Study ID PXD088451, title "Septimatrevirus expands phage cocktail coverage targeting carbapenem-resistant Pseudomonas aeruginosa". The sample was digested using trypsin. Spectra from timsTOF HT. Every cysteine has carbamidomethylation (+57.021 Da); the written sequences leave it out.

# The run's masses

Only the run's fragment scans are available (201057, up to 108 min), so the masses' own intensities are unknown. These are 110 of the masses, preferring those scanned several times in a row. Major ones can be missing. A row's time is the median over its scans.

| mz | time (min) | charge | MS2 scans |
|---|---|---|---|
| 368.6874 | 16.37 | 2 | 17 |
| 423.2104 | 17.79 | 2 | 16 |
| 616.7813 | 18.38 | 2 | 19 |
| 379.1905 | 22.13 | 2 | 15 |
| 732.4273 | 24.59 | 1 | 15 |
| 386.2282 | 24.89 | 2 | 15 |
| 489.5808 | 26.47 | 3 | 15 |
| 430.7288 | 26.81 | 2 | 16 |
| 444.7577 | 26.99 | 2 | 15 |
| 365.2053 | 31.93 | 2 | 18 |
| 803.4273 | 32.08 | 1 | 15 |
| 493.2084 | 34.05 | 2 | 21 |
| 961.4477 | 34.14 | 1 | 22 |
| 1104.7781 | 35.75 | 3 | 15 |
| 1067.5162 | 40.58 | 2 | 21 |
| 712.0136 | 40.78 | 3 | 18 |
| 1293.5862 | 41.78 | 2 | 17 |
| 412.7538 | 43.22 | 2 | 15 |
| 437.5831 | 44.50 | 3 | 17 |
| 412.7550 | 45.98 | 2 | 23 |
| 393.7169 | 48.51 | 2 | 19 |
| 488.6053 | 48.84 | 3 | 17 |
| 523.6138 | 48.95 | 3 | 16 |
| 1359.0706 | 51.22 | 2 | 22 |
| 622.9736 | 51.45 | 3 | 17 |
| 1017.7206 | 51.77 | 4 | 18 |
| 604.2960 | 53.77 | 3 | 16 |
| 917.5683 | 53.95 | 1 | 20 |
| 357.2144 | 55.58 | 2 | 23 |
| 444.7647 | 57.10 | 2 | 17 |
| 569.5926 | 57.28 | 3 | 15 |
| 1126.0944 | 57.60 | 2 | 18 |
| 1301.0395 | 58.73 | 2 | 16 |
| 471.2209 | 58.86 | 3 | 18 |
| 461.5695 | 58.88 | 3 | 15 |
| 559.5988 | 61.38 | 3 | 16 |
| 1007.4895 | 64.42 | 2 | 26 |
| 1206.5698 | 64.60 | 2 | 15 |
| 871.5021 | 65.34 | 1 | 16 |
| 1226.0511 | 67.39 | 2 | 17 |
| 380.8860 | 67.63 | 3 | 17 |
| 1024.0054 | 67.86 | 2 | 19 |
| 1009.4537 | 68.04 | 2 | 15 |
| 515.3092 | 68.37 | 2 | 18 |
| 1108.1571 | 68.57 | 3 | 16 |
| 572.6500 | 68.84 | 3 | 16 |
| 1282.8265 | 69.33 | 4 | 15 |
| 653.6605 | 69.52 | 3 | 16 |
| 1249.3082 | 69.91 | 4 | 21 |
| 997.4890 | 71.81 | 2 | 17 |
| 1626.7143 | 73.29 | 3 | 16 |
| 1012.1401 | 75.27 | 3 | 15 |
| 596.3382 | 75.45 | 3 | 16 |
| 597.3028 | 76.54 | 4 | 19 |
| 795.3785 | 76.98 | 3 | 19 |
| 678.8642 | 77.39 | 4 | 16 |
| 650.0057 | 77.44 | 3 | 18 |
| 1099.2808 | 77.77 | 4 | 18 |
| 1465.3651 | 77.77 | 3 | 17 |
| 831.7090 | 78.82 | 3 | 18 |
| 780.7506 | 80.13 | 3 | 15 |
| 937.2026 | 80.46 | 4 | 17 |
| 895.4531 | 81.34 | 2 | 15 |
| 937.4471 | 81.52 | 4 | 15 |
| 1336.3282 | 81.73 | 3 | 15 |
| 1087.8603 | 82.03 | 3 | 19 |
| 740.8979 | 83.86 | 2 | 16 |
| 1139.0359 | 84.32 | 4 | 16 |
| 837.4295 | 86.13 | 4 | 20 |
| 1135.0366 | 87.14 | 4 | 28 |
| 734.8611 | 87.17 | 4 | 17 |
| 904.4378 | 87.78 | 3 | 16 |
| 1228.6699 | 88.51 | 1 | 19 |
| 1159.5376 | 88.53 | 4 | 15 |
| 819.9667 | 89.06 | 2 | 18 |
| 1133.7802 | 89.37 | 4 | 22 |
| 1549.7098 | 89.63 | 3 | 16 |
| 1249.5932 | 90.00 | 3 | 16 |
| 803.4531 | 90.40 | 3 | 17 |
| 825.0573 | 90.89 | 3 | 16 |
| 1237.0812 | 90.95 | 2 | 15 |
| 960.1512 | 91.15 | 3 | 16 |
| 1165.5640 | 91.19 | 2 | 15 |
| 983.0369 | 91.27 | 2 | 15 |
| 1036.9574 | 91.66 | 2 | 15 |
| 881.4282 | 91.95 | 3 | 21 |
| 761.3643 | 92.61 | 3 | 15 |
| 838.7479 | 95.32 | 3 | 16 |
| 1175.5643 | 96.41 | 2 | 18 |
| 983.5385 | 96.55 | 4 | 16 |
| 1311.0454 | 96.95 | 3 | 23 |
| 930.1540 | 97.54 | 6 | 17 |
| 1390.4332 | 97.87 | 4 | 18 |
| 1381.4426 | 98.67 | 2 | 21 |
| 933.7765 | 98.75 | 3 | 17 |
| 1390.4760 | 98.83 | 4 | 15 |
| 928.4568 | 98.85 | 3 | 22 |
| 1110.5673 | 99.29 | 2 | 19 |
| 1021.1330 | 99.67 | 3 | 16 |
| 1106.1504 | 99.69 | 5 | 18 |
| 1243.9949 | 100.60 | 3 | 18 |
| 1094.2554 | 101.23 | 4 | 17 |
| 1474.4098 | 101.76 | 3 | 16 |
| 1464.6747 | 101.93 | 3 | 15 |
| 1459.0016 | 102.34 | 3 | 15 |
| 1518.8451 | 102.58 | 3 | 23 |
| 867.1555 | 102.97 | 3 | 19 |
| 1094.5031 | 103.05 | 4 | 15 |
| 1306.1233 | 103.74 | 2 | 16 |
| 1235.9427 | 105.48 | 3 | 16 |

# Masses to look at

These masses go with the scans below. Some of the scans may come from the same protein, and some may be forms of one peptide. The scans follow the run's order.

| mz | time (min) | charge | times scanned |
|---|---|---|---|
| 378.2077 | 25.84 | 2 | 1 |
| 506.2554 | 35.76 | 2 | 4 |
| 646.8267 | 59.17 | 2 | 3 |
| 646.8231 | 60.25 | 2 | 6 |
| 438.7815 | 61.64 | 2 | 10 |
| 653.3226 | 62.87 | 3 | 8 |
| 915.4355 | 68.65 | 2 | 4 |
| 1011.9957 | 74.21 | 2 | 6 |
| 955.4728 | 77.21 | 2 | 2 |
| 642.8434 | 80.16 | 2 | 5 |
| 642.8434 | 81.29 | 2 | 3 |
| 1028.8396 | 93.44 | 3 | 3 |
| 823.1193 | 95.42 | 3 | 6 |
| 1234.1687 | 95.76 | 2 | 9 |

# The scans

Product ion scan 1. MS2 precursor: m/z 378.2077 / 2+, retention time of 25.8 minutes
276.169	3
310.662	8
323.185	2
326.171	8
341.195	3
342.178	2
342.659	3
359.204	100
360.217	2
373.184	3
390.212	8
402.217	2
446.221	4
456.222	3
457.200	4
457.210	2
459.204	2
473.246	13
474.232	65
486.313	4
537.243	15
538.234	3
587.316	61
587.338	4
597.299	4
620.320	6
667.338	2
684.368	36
Annotation: 359.204 = y3 +PSR, 474.232 = y4 +D, 587.316 = y5 +I, 684.368 = y6 +P, 341.195 = y3-18, 342.178 = y3-17, 456.222 = y4-18, 457.200 = y4-17, 667.338 = y6-17, 326.171 = int. PID
Candidate sequences:
#1 APIDPSR (99%)
Protein: Uncharacterized protein (PSV3_00297, A0AAF0AN79, Pseudomonas phage PSV3)

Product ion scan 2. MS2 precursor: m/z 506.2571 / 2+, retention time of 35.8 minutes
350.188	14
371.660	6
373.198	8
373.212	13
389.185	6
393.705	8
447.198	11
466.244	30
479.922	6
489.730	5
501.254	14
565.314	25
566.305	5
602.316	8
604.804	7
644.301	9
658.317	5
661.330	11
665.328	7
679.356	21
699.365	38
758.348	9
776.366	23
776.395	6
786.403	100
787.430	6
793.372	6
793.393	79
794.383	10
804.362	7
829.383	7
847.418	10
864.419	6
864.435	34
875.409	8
Annotation: 466.244 = y4, 565.314 = y5 +V, 679.356 = y6 +N, 793.393 = y7 +N, 864.435 = y8 +A, 447.198 = b4, 776.366 = y7-17, 847.418 = y8-17
Candidate sequences:
#1 FANNVGYAR (99%)
Protein: Uncharacterized protein (PSV3_00297, A0AAF0AN79, Pseudomonas phage PSV3)

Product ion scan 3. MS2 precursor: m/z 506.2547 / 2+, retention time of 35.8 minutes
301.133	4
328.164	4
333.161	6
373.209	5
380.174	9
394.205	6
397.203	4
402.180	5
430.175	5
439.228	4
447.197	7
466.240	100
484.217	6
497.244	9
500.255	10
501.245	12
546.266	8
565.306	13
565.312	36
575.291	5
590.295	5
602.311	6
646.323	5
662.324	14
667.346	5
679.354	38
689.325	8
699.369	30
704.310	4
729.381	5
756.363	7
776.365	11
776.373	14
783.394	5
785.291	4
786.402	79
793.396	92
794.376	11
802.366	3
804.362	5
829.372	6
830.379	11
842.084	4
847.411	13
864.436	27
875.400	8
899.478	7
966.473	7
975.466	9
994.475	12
Same precursor as scan 2 and at about the same time. Shared peaks include scan 2's b4, y4, y5, y6, y7 and y8.
Annotation: 466.240 = y4, 565.312 = y5 +V, 679.354 = y6 +N, 793.396 = y7 +N, 397.203 = y7(2+), 864.436 = y8 +A, 333.161 = b3 +FAN, 447.197 = b4 +N, 546.266 = b5 +V, 662.324 = y6-17, 776.365 = y7-17, 847.411 = y8-17, 430.175 = b4-17, 497.244 = parent-18(2+), 328.164 = int. NNV
Candidate sequences:
#1 FANNVGYAR (99%)
Protein: Uncharacterized protein (PSV3_00297, A0AAF0AN79, Pseudomonas phage PSV3)

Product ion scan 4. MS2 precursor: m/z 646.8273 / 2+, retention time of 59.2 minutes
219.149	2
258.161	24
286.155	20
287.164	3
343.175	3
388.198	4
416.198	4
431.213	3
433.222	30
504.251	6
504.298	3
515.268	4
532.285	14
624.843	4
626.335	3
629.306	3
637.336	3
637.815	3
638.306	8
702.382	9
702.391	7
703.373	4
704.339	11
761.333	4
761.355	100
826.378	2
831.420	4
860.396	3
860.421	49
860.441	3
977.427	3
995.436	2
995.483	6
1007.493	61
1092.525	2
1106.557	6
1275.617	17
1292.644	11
Annotation: 704.339 = y7, 860.421 = y9 +VG, 1007.493 = y10 +F, 504.251 = y10(2+), 1106.557 = y11 +V, 286.155 = b2 +WV, 433.222 = b3 +F, 532.285 = b4 +V, 761.355 = b7 +GGD, 343.175 = y3-17, 629.306 = y6-18, 258.161 = a2, 504.298 = a4, 637.815 = parent-18(2+), 638.306 = parent-17(2+), 1292.644 = parent
Candidate sequences:
#1 WVFVGGDATANR (99%)
Protein: Uncharacterized protein (PSV3_00297, A0AAF0AN79, Pseudomonas phage PSV3)

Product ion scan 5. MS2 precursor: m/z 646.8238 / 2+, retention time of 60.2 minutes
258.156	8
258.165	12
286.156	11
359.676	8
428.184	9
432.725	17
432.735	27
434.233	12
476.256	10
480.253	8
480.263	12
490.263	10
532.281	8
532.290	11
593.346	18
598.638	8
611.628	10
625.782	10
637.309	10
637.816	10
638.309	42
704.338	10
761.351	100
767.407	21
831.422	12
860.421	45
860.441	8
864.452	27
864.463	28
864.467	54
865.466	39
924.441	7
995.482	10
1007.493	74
The same precursor as scan 4. Shared peaks include that scan's b2, b4, b7, y7, y9 and y10.
Annotation: 532.281 = y5, 704.338 = y7 +GD, 860.421 = y9 +VG, 1007.493 = y10 +F, 286.156 = b2 +WV, 532.290 = b4 +FV, 761.351 = b7 +GGD, 258.156 = a2, 637.816 = parent-18(2+), 638.309 = parent-17(2+)
Candidate sequences:
#1 WVFVGGDATANR (90%)
Protein: Uncharacterized protein (PSV3_00297, A0AAF0AN79, Pseudomonas phage PSV3)

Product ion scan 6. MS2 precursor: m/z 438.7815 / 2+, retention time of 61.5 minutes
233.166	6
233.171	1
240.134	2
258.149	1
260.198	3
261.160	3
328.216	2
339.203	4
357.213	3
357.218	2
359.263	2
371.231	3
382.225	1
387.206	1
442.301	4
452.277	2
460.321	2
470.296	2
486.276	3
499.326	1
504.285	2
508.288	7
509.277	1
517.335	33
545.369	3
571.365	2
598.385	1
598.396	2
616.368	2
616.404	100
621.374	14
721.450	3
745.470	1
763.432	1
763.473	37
Annotation: 260.198 = y2 +IK, 359.263 = y3 +V, 517.335 = y5 +GT, 616.404 = y6 +V, 763.473 = y7 +F, 261.160 = b2 +LF, 442.301 = y4-18, 499.326 = y5-18, 598.396 = y6-18, 233.166 = a2, 357.213 = int. VGTV, 371.231 = int. GTVI
Candidate sequences:
#1 LFVGTVIK (98%)
Protein: Uncharacterized protein (PSV3_00297, A0AAF0AN79, Pseudomonas phage PSV3)

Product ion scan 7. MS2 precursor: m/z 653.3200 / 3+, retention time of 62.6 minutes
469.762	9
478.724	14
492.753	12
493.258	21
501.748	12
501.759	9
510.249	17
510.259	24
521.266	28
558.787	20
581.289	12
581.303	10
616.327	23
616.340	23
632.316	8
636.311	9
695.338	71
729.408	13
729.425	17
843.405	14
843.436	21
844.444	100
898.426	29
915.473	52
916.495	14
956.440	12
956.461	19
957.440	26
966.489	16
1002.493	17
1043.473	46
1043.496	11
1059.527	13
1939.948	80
Annotation: 510.259 = y4, 581.289 = y5 +A, 695.338 = y6 +N, 956.440 = y9 +GGF, 478.724 = y9(2+), 1043.473 = y10 +S, 616.327 = b6, 729.408 = b7 +L, 844.444 = b8 +D, 915.473 = b9 +A, 1002.493 = b10 +S, 501.759 = b10(2+), 1059.527 = b11 +G, 558.787 = b12(2+) +G, 632.316 = b13(2+) +F, 492.753 = b10-18(2+), 521.266 = b11-18(2+)
Candidate sequences:
#1 KGTITDLDASGGFNADFTK (99%)
Protein: Uncharacterized protein (PSV3_00297, A0AAF0AN79, Pseudomonas phage PSV3)

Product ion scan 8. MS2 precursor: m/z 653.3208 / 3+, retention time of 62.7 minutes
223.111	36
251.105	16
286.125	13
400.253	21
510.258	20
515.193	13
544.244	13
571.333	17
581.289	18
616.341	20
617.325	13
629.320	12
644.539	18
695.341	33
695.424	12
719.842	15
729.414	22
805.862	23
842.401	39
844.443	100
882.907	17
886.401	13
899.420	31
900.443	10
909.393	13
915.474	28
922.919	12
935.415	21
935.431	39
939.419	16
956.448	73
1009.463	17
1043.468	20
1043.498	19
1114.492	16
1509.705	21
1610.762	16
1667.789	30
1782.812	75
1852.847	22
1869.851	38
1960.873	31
The same precursor as scan 7 and at about the same time. The peaks in common include that scan's b7, b8, b9, y4, y5, y6, y9 and y10.
Annotation: 510.258 = y4, 581.289 = y5 +A, 695.341 = y6 +N, 842.401 = y7 +F, 899.420 = y8 +G, 956.448 = y9 +G, 1043.468 = y10 +S, 400.253 = b4, 616.341 = b6 +TD, 729.414 = b7 +L, 844.443 = b8 +D, 915.474 = b9 +A, 939.419 = y9-17
Candidate sequences:
#1 KGTITDLDASGGFNADFTK (99%)
Protein: Uncharacterized protein (PSV3_00297, A0AAF0AN79, Pseudomonas phage PSV3)

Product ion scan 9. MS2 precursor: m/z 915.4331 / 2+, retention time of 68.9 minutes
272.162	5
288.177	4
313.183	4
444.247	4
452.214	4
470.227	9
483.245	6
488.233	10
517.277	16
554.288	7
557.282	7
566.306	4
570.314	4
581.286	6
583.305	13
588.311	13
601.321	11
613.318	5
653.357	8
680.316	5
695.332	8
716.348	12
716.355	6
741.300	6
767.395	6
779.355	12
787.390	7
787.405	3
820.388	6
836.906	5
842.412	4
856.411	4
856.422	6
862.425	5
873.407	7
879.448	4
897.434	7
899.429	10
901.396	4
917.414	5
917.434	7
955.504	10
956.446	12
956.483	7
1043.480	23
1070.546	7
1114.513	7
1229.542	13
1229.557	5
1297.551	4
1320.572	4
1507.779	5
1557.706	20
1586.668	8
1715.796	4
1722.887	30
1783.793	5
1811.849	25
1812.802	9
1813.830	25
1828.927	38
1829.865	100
Against scan 7, the neutral mass is about 128.09 Da lighter. Shared peaks include scan 7's y5, y6, y9 and y10. Shifted by that mass: that scan's b6 to 488.233 (b5 here), b7 to 601.321 (b6 here), b8 to 716.348 (b7 here), b9 to 787.390 (b8 here).
Annotation: 581.286 = y5, 695.332 = y6 +N, 842.412 = y7 +F, 899.429 = y8 +G, 956.446 = y9 +G, 1043.480 = y10 +S, 1114.513 = y11 +A, 1229.542 = y12 +D, 272.162 = b3 +GTI, 488.233 = b5 +TD, 601.321 = b6 +L, 716.348 = b7 +D, 787.390 = b8 +A, 470.227 = b5-18, 583.305 = b6-18, 856.411 = b9-18, 1829.865 = parent
Candidate sequences:
#1 GTITDLDASGGFNADFTK (99%)
Protein: Uncharacterized protein (PSV3_00297, A0AAF0AN79, Pseudomonas phage PSV3)

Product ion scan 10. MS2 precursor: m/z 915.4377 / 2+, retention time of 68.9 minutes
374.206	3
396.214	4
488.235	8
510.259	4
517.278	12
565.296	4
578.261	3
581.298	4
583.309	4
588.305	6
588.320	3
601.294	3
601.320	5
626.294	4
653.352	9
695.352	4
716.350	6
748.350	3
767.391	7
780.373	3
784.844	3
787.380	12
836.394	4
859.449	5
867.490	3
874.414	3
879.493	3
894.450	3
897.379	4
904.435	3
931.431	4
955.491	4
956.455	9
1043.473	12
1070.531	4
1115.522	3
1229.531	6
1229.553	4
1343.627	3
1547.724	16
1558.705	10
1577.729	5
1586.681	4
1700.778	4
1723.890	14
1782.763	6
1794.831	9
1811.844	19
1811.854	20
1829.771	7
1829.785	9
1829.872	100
Same precursor as scan 9 and at about the same time. The peaks in common include scan 9's b5, b6, b7, b8, y5, y9, y10 and y12.
Annotation: 510.259 = y4, 581.298 = y5 +A, 956.455 = y9, 1043.473 = y10 +S, 1229.553 = y12 +DA, 1558.705 = y15 +TDL, 836.394 = y16(2+) +I, 488.235 = b5, 601.320 = b6 +L, 716.350 = b7 +D, 787.380 = b8 +A, 874.414 = b9 +S, 931.431 = b10 +G, 583.309 = b6-18
Candidate sequences:
#1 GTITDLDASGGFNADFTK (99%)
Protein: Uncharacterized protein (PSV3_00297, A0AAF0AN79, Pseudomonas phage PSV3)

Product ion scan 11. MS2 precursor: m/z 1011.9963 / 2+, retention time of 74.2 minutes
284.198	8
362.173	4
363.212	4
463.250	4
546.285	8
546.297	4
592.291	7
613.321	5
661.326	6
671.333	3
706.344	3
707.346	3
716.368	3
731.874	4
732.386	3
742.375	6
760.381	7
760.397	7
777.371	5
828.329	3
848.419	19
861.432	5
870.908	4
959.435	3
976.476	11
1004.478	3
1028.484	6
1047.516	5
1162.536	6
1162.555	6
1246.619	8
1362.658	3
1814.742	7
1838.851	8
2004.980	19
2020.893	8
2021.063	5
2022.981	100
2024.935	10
Annotation: 463.250 = y5, 592.291 = y6 +E, 706.344 = y7 +N, 777.371 = y8 +A, 848.419 = y9 +A, 976.476 = y10 +Q, 1162.555 = y11 +W, 1362.658 = y13 +VT, 1838.851 = y17, 284.198 = b3 +ALV, 546.297 = b5 +FD, 661.326 = b6 +D, 760.381 = b7 +V, 861.432 = b8 +T, 1047.516 = b9 +W, 1246.619 = b11 +QA, 959.435 = y10-17, 742.375 = b7-18, 2022.981 = parent, 362.173 = int. VFD
Candidate sequences:
#1 ALVFDDVTWQAANETGTGK (99%)
Protein: Uncharacterized protein (PSV3_00297, A0AAF0AN79, Pseudomonas phage PSV3)

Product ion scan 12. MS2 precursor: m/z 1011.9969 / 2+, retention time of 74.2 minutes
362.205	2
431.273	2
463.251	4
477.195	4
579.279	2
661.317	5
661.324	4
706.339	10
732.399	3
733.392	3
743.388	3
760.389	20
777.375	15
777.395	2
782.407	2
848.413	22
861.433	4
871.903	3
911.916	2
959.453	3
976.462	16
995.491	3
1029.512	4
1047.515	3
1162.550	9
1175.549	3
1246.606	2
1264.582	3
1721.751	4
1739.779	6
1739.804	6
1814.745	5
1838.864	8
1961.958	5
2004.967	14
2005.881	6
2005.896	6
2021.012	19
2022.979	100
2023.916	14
Same precursor as scan 11 and at about the same time. Shared peaks include that scan's b11, y5, y7, y8, y9, y10, y11 and y17.
Annotation: 362.205 = y4, 463.251 = y5 +T, 706.339 = y7 +NE, 777.375 = y8 +A, 848.413 = y9 +A, 976.462 = y10 +Q, 1162.550 = y11 +W, 1739.779 = y16, 1838.864 = y17 +V, 431.273 = b4, 661.317 = b6 +DD, 760.389 = b7 +V, 861.433 = b8 +T, 1047.515 = b9 +W, 1246.606 = b11 +QA, 959.453 = y10-17, 1721.751 = y16-18, 1029.512 = b9-18, 2022.979 = parent, 477.195 = int. VFDD
Candidate sequences:
#1 ALVFDDVTWQAANETGTGK (99%)
Protein: Uncharacterized protein (PSV3_00297, A0AAF0AN79, Pseudomonas phage PSV3)

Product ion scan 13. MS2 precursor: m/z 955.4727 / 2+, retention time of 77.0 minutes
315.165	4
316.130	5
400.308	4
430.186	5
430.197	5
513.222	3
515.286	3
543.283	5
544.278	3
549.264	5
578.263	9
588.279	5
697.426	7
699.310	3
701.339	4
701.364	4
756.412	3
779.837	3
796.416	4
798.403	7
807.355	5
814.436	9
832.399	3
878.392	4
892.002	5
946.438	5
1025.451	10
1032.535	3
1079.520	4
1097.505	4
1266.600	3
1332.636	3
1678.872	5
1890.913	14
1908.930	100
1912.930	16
Annotation: 549.264 = y4, 807.355 = y6 +EE, 878.392 = y7 +A, 1025.451 = y8 +F, 1266.600 = y11 +GLA, 430.197 = b4, 543.283 = b5 +I, 701.339 = b7 +TG, 814.436 = b8 +L, 1032.535 = b10 +AF, 832.399 = y15-18(2+), 796.416 = b8-18, 315.165 = int. SNI
Candidate sequences:
#1 IDSNITGLAFAEEECLK (99%)
Protein: Uncharacterized protein (PSV3_00297, A0AAF0AN79, Pseudomonas phage PSV3)

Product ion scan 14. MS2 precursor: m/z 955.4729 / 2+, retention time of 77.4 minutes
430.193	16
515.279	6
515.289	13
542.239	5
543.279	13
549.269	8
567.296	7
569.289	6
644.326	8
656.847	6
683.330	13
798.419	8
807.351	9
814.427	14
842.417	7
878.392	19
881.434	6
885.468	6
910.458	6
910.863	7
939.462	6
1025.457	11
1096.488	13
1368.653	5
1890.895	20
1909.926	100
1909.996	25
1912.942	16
The same precursor as scan 13 and at about the same time. Shared peaks include that scan's b4, b5, b8, y4, y6, y7 and y8.
Annotation: 549.269 = y4, 807.351 = y6 +EE, 878.392 = y7 +A, 1025.457 = y8 +F, 1096.488 = y9 +A, 430.193 = b4, 543.279 = b5 +I, 644.326 = b6 +T, 814.427 = b8 +GL, 885.468 = b9 +A, 683.330 = b7-18, 515.279 = a5, 1909.926 = parent
Candidate sequences:
#1 IDSNITGLAFAEEECLK (99%)
Protein: Uncharacterized protein (PSV3_00297, A0AAF0AN79, Pseudomonas phage PSV3)

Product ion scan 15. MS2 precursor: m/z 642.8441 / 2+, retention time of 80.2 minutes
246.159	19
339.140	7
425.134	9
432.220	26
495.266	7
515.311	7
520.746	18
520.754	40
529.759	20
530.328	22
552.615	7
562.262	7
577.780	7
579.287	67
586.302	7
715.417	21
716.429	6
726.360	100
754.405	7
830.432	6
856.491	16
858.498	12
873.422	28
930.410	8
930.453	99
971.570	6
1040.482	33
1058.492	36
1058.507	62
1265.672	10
Annotation: 246.159 = y2 +AR, 432.220 = y4 +AD, 579.287 = y5 +F, 726.360 = y6 +F, 873.422 = y7 +F, 930.453 = y8 +G, 1058.507 = y9 +Q, 529.759 = y9(2+), 586.302 = y10(2+) +L, 562.262 = y5-17, 1040.482 = y9-18, 520.754 = y9-18(2+), 577.780 = y10-17(2+)
Candidate sequences:
#1 ILQGFFFADAR (65%)
#2 LLQGFFFADAR (30%)
Protein: Uncharacterized protein (PSV3_00297, A0AAF0AN79, Pseudomonas phage PSV3)

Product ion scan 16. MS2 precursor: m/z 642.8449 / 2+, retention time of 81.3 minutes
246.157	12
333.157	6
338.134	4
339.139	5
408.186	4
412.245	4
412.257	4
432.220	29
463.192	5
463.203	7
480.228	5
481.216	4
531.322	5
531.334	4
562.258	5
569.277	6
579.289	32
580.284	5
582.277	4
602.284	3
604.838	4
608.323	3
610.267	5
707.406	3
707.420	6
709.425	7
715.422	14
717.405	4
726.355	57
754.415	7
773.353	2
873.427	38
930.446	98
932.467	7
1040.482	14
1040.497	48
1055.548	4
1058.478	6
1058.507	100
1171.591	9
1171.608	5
Annotation: 246.157 = y2 +AR, 432.220 = y4 +AD, 579.289 = y5 +F, 726.355 = y6 +F, 873.427 = y7 +F, 930.446 = y8 +G, 1058.507 = y9 +Q, 1171.591 = y10 +L, 412.257 = b4, 562.258 = y5-17, 1040.497 = y9-18, 333.157 = int. QGF, 480.228 = int. QGFF
Candidate sequences:
#1 ILQGFFFADAR (65%)
#2 LLQGFFFADAR (30%)
Protein: Uncharacterized protein (PSV3_00297, A0AAF0AN79, Pseudomonas phage PSV3)

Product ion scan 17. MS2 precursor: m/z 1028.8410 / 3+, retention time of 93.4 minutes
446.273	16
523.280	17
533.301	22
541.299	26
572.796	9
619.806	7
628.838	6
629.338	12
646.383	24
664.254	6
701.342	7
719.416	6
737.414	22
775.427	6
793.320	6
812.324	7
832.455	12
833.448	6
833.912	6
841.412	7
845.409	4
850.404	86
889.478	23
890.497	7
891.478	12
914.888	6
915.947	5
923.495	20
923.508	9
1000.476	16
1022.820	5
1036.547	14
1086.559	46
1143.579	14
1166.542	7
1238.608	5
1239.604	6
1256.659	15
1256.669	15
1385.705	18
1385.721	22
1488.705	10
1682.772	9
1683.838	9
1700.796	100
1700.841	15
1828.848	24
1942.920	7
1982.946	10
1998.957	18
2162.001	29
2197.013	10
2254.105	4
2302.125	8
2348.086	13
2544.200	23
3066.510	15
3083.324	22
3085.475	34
Annotation: 446.273 = y4, 533.301 = y5 +S, 646.383 = y6 +L, 775.427 = y7 +E, 832.455 = y8 +G, 889.478 = y9 +G, 1036.547 = y10 +F, 1238.608 = y12 +SD, 619.806 = y12(2+), 701.342 = y13(2+) +Y, 1488.705 = y14 +S, 850.404 = y16(2+) +PN, 1828.848 = y17 +E, 1998.957 = y19 +GL, 2162.001 = y20 +Y, 2348.086 = y21 +W, 2544.200 = y23 +PV, 541.299 = b5, 737.414 = b7 +PV, 923.495 = b8 +W, 1086.559 = b9 +Y, 1143.579 = b10 +G, 1256.669 = b11 +L, 1385.705 = b12 +E, 1683.838 = b15 +PNS, 1682.772 = y16-17, 523.280 = b5-18, 719.416 = b7-18, 1022.820 = parent-18(3+), 664.254 = int. PNSYSD, 1239.604 = y12+i
Candidate sequences:
#1 QLPTTPVWYGLEPNSYSDFGGELSTVAR (98%)
Protein: Uncharacterized protein (PSV3_00297, A0AAF0AN79, Pseudomonas phage PSV3)

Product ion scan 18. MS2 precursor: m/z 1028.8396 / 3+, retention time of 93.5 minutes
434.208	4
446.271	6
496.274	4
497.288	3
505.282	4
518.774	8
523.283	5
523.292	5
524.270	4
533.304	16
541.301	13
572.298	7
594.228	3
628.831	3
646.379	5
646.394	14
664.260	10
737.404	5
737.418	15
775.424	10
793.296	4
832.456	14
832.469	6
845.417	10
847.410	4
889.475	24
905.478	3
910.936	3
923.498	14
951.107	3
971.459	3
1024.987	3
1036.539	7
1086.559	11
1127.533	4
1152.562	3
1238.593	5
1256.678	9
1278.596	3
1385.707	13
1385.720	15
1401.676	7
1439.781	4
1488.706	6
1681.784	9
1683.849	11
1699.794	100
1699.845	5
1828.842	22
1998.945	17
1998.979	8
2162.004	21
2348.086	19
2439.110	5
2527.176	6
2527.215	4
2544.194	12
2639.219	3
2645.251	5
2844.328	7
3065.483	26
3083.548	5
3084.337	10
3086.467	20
The same precursor as scan 17 and at about the same time. Recurring here: scan 17's y10, y12, y14, y17, y19, y20, y21 and y23.
Annotation: 446.271 = y4, 533.304 = y5 +S, 646.394 = y6 +L, 775.424 = y7 +E, 832.456 = y8 +G, 889.475 = y9 +G, 1036.539 = y10 +F, 518.774 = y10(2+), 1238.593 = y12 +SD, 1401.676 = y13 +Y, 1488.706 = y14 +S, 1699.794 = y16 +PN, 1828.842 = y17 +E, 971.459 = y18(2+) +L, 1998.945 = y19 +G, 2162.004 = y20 +Y, 2348.086 = y21 +W, 2544.194 = y23 +PV, 2645.251 = y24 +T, 541.301 = b5, 737.418 = b7 +PV, 923.498 = b8 +W, 1086.559 = b9 +Y, 1256.678 = b11 +GL, 1385.707 = b12 +E, 1683.849 = b15 +PNS, 2439.110 = b22, 2639.219 = b24 +LS, 1681.784 = y16-18, 2527.176 = y23-17, 523.283 = b5-18, 524.270 = b5-17, 905.478 = b8-18, 496.274 = int. PTTPV, 664.260 = int. PNSYSD
Candidate sequences:
#1 QLPTTPVWYGLEPNSYSDFGGELSTVAR (98%)
Protein: Uncharacterized protein (PSV3_00297, A0AAF0AN79, Pseudomonas phage PSV3)

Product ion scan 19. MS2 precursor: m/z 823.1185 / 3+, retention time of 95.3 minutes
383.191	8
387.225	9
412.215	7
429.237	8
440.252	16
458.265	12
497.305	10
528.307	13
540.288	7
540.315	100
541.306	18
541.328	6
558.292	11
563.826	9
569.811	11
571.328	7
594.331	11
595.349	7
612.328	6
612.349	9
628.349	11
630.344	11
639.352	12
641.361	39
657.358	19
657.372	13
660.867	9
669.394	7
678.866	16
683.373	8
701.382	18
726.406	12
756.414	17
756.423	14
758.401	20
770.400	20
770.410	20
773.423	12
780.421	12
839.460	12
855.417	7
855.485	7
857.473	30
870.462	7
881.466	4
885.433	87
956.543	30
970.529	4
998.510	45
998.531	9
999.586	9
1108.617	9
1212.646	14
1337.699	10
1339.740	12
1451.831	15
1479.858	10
Annotation: 540.315 = y6, 641.361 = y7 +T, 770.400 = y8 +E, 885.433 = y9 +D, 998.510 = y10 +I, 1212.646 = y12 +TL, 756.414 = y24(3+), 387.225 = b4, 458.265 = b5 +A, 630.344 = b7 +TA, 701.382 = b8 +A, 758.401 = b9 +G, 857.473 = b10 +V, 956.543 = b11 +V, 440.252 = b5-18, 612.328 = b7-18, 683.373 = b8-18, 839.460 = b10-18
Candidate sequences:
#1 TVVSATAAGVVVAETLIDETPPAGAK (99%)
Protein: Uncharacterized protein (PSV3_00297, A0AAF0AN79, Pseudomonas phage PSV3)

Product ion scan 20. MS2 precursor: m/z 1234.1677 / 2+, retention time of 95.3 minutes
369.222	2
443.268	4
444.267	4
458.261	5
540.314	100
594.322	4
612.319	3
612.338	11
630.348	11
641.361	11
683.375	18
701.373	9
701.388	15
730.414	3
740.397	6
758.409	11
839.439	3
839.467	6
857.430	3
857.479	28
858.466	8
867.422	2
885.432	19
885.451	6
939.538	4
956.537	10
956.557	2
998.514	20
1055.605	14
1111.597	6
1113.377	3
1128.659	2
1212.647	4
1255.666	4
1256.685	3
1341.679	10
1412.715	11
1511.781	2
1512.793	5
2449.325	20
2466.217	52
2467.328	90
The same neutral mass as scan 19, at another charge and at about the same time. Recurring here: that scan's b9, b10, b11, y6, y7, y9, y10 and y12.
Annotation: 443.268 = y5, 540.314 = y6 +P, 641.361 = y7 +T, 885.432 = y9 +DE, 998.514 = y10 +I, 1111.597 = y11 +L, 1212.647 = y12 +T, 1341.679 = y13 +E, 1412.715 = y14 +A, 1511.781 = y15 +V, 458.261 = b5, 630.348 = b7 +TA, 701.388 = b8 +A, 758.409 = b9 +G, 857.479 = b10 +V, 956.537 = b11 +V, 1055.605 = b12 +V, 1255.666 = b14 +AE, 867.422 = y9-18, 612.338 = b7-18, 683.375 = b8-18, 740.397 = b9-18, 839.467 = b10-18, 730.414 = a9, 2467.328 = parent
Candidate sequences:
#1 TVVSATAAGVVVAETLIDETPPAGAK (99%)
Protein: Uncharacterized protein (PSV3_00297, A0AAF0AN79, Pseudomonas phage PSV3)

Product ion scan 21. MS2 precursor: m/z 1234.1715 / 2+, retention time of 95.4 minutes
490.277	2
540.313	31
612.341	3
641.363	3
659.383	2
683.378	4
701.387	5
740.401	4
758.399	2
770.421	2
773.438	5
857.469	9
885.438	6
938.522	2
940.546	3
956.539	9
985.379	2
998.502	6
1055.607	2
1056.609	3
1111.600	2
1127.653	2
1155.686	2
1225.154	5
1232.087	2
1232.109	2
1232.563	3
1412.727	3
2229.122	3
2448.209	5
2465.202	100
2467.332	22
Same neutral mass as scan 19, in a different charge state and at about the same time. The peaks in common include that scan's b8, b9, b10, b11, y6, y7, y9 and y10.
Annotation: 540.313 = y6, 641.363 = y7 +T, 885.438 = y9 +DE, 998.502 = y10 +I, 1111.600 = y11 +L, 1412.727 = y14 +AET, 701.387 = b8, 758.399 = b9 +G, 857.469 = b10 +V, 956.539 = b11 +V, 1055.607 = b12 +V, 612.341 = b7-18, 683.378 = b8-18, 740.401 = b9-18, 938.522 = b11-18, 1225.154 = parent-18(2+), 2467.332 = parent
Candidate sequences:
#1 TVVSATAAGVVVAETLIDETPPAGAK (90%)
Protein: Uncharacterized protein (PSV3_00297, A0AAF0AN79, Pseudomonas phage PSV3)

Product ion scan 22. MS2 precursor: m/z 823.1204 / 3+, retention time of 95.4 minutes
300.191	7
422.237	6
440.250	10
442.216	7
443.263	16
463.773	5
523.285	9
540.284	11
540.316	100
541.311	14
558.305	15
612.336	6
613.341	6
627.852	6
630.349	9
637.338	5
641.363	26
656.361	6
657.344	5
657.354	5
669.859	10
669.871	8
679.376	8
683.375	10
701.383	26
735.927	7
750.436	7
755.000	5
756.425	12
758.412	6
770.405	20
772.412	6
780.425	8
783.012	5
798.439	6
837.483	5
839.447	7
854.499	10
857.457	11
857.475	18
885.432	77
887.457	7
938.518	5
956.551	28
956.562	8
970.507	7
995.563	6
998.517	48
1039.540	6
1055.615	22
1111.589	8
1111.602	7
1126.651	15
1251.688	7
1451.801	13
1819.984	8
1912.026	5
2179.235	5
The same precursor as scan 19 and at about the same time. Recurring here: that scan's b9, b10, b11, y6, y7, y8, y9 and y10.
Annotation: 443.263 = y5, 540.316 = y6 +P, 641.363 = y7 +T, 770.405 = y8 +E, 885.432 = y9 +D, 998.517 = y10 +I, 1111.602 = y11 +L, 300.191 = b3 +TVV, 630.349 = b7, 701.383 = b8 +A, 758.412 = b9 +G, 857.475 = b10 +V, 956.551 = b11 +V, 1055.615 = b12 +V, 1126.651 = b13 +A, 523.285 = y6-17, 1819.984 = y19-18, 440.250 = b5-18, 612.336 = b7-18, 683.375 = b8-18, 1451.801 = b16-18
Candidate sequences:
#1 TVVSATAAGVVVAETLIDETPPAGAK (99%)
Protein: Uncharacterized protein (PSV3_00297, A0AAF0AN79, Pseudomonas phage PSV3)

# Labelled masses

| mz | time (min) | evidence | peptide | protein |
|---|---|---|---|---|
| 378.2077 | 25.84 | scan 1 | APIDPSR | Uncharacterized protein (A0AAF0AN79) |
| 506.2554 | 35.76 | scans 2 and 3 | FANNVGYAR | Uncharacterized protein (A0AAF0AN79) |
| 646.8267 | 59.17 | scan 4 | WVFVGGDATANR | Uncharacterized protein (A0AAF0AN79) |
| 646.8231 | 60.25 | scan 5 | WVFVGGDATANR | Uncharacterized protein (A0AAF0AN79) |
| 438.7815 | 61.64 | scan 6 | LFVGTVIK | Uncharacterized protein (A0AAF0AN79) |
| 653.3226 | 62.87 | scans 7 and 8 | KGTITDLDASGGFNADFTK | Uncharacterized protein (A0AAF0AN79) |
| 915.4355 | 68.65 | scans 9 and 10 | GTITDLDASGGFNADFTK | Uncharacterized protein (A0AAF0AN79) |
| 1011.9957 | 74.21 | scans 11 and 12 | ALVFDDVTWQAANETGTGK | Uncharacterized protein (A0AAF0AN79) |
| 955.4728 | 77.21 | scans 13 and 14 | IDSNITGLAFAEEECLK | Uncharacterized protein (A0AAF0AN79) |
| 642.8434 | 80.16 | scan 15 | ILQGFFFADAR (I or L uncertain) | Uncharacterized protein (A0AAF0AN79) |
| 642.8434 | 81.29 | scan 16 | ILQGFFFADAR (I or L uncertain) | Uncharacterized protein (A0AAF0AN79) |
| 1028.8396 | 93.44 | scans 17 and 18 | QLPTTPVWYGLEPNSYSDFGGELSTVAR | Uncharacterized protein (A0AAF0AN79) |
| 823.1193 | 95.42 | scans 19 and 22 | TVVSATAAGVVVAETLIDETPPAGAK | Uncharacterized protein (A0AAF0AN79) |
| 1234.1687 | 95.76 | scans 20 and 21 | TVVSATAAGVVVAETLIDETPPAGAK | Uncharacterized protein (A0AAF0AN79) |

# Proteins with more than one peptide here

- Scans 1, 2, 3, 4, 5, 6, 7, 8, 9, 10, 11, 12, 13, 14, 15, 16, 17, 18, 19, 20, 21 and 22: 11 peptides of Uncharacterized protein (PSV3_00297, A0AAF0AN79, Pseudomonas phage PSV3). These scans cover residues 8-59, 63-81, 87-97, 152-177, 219-239, 247-265 and 269-276 of its 511 residues.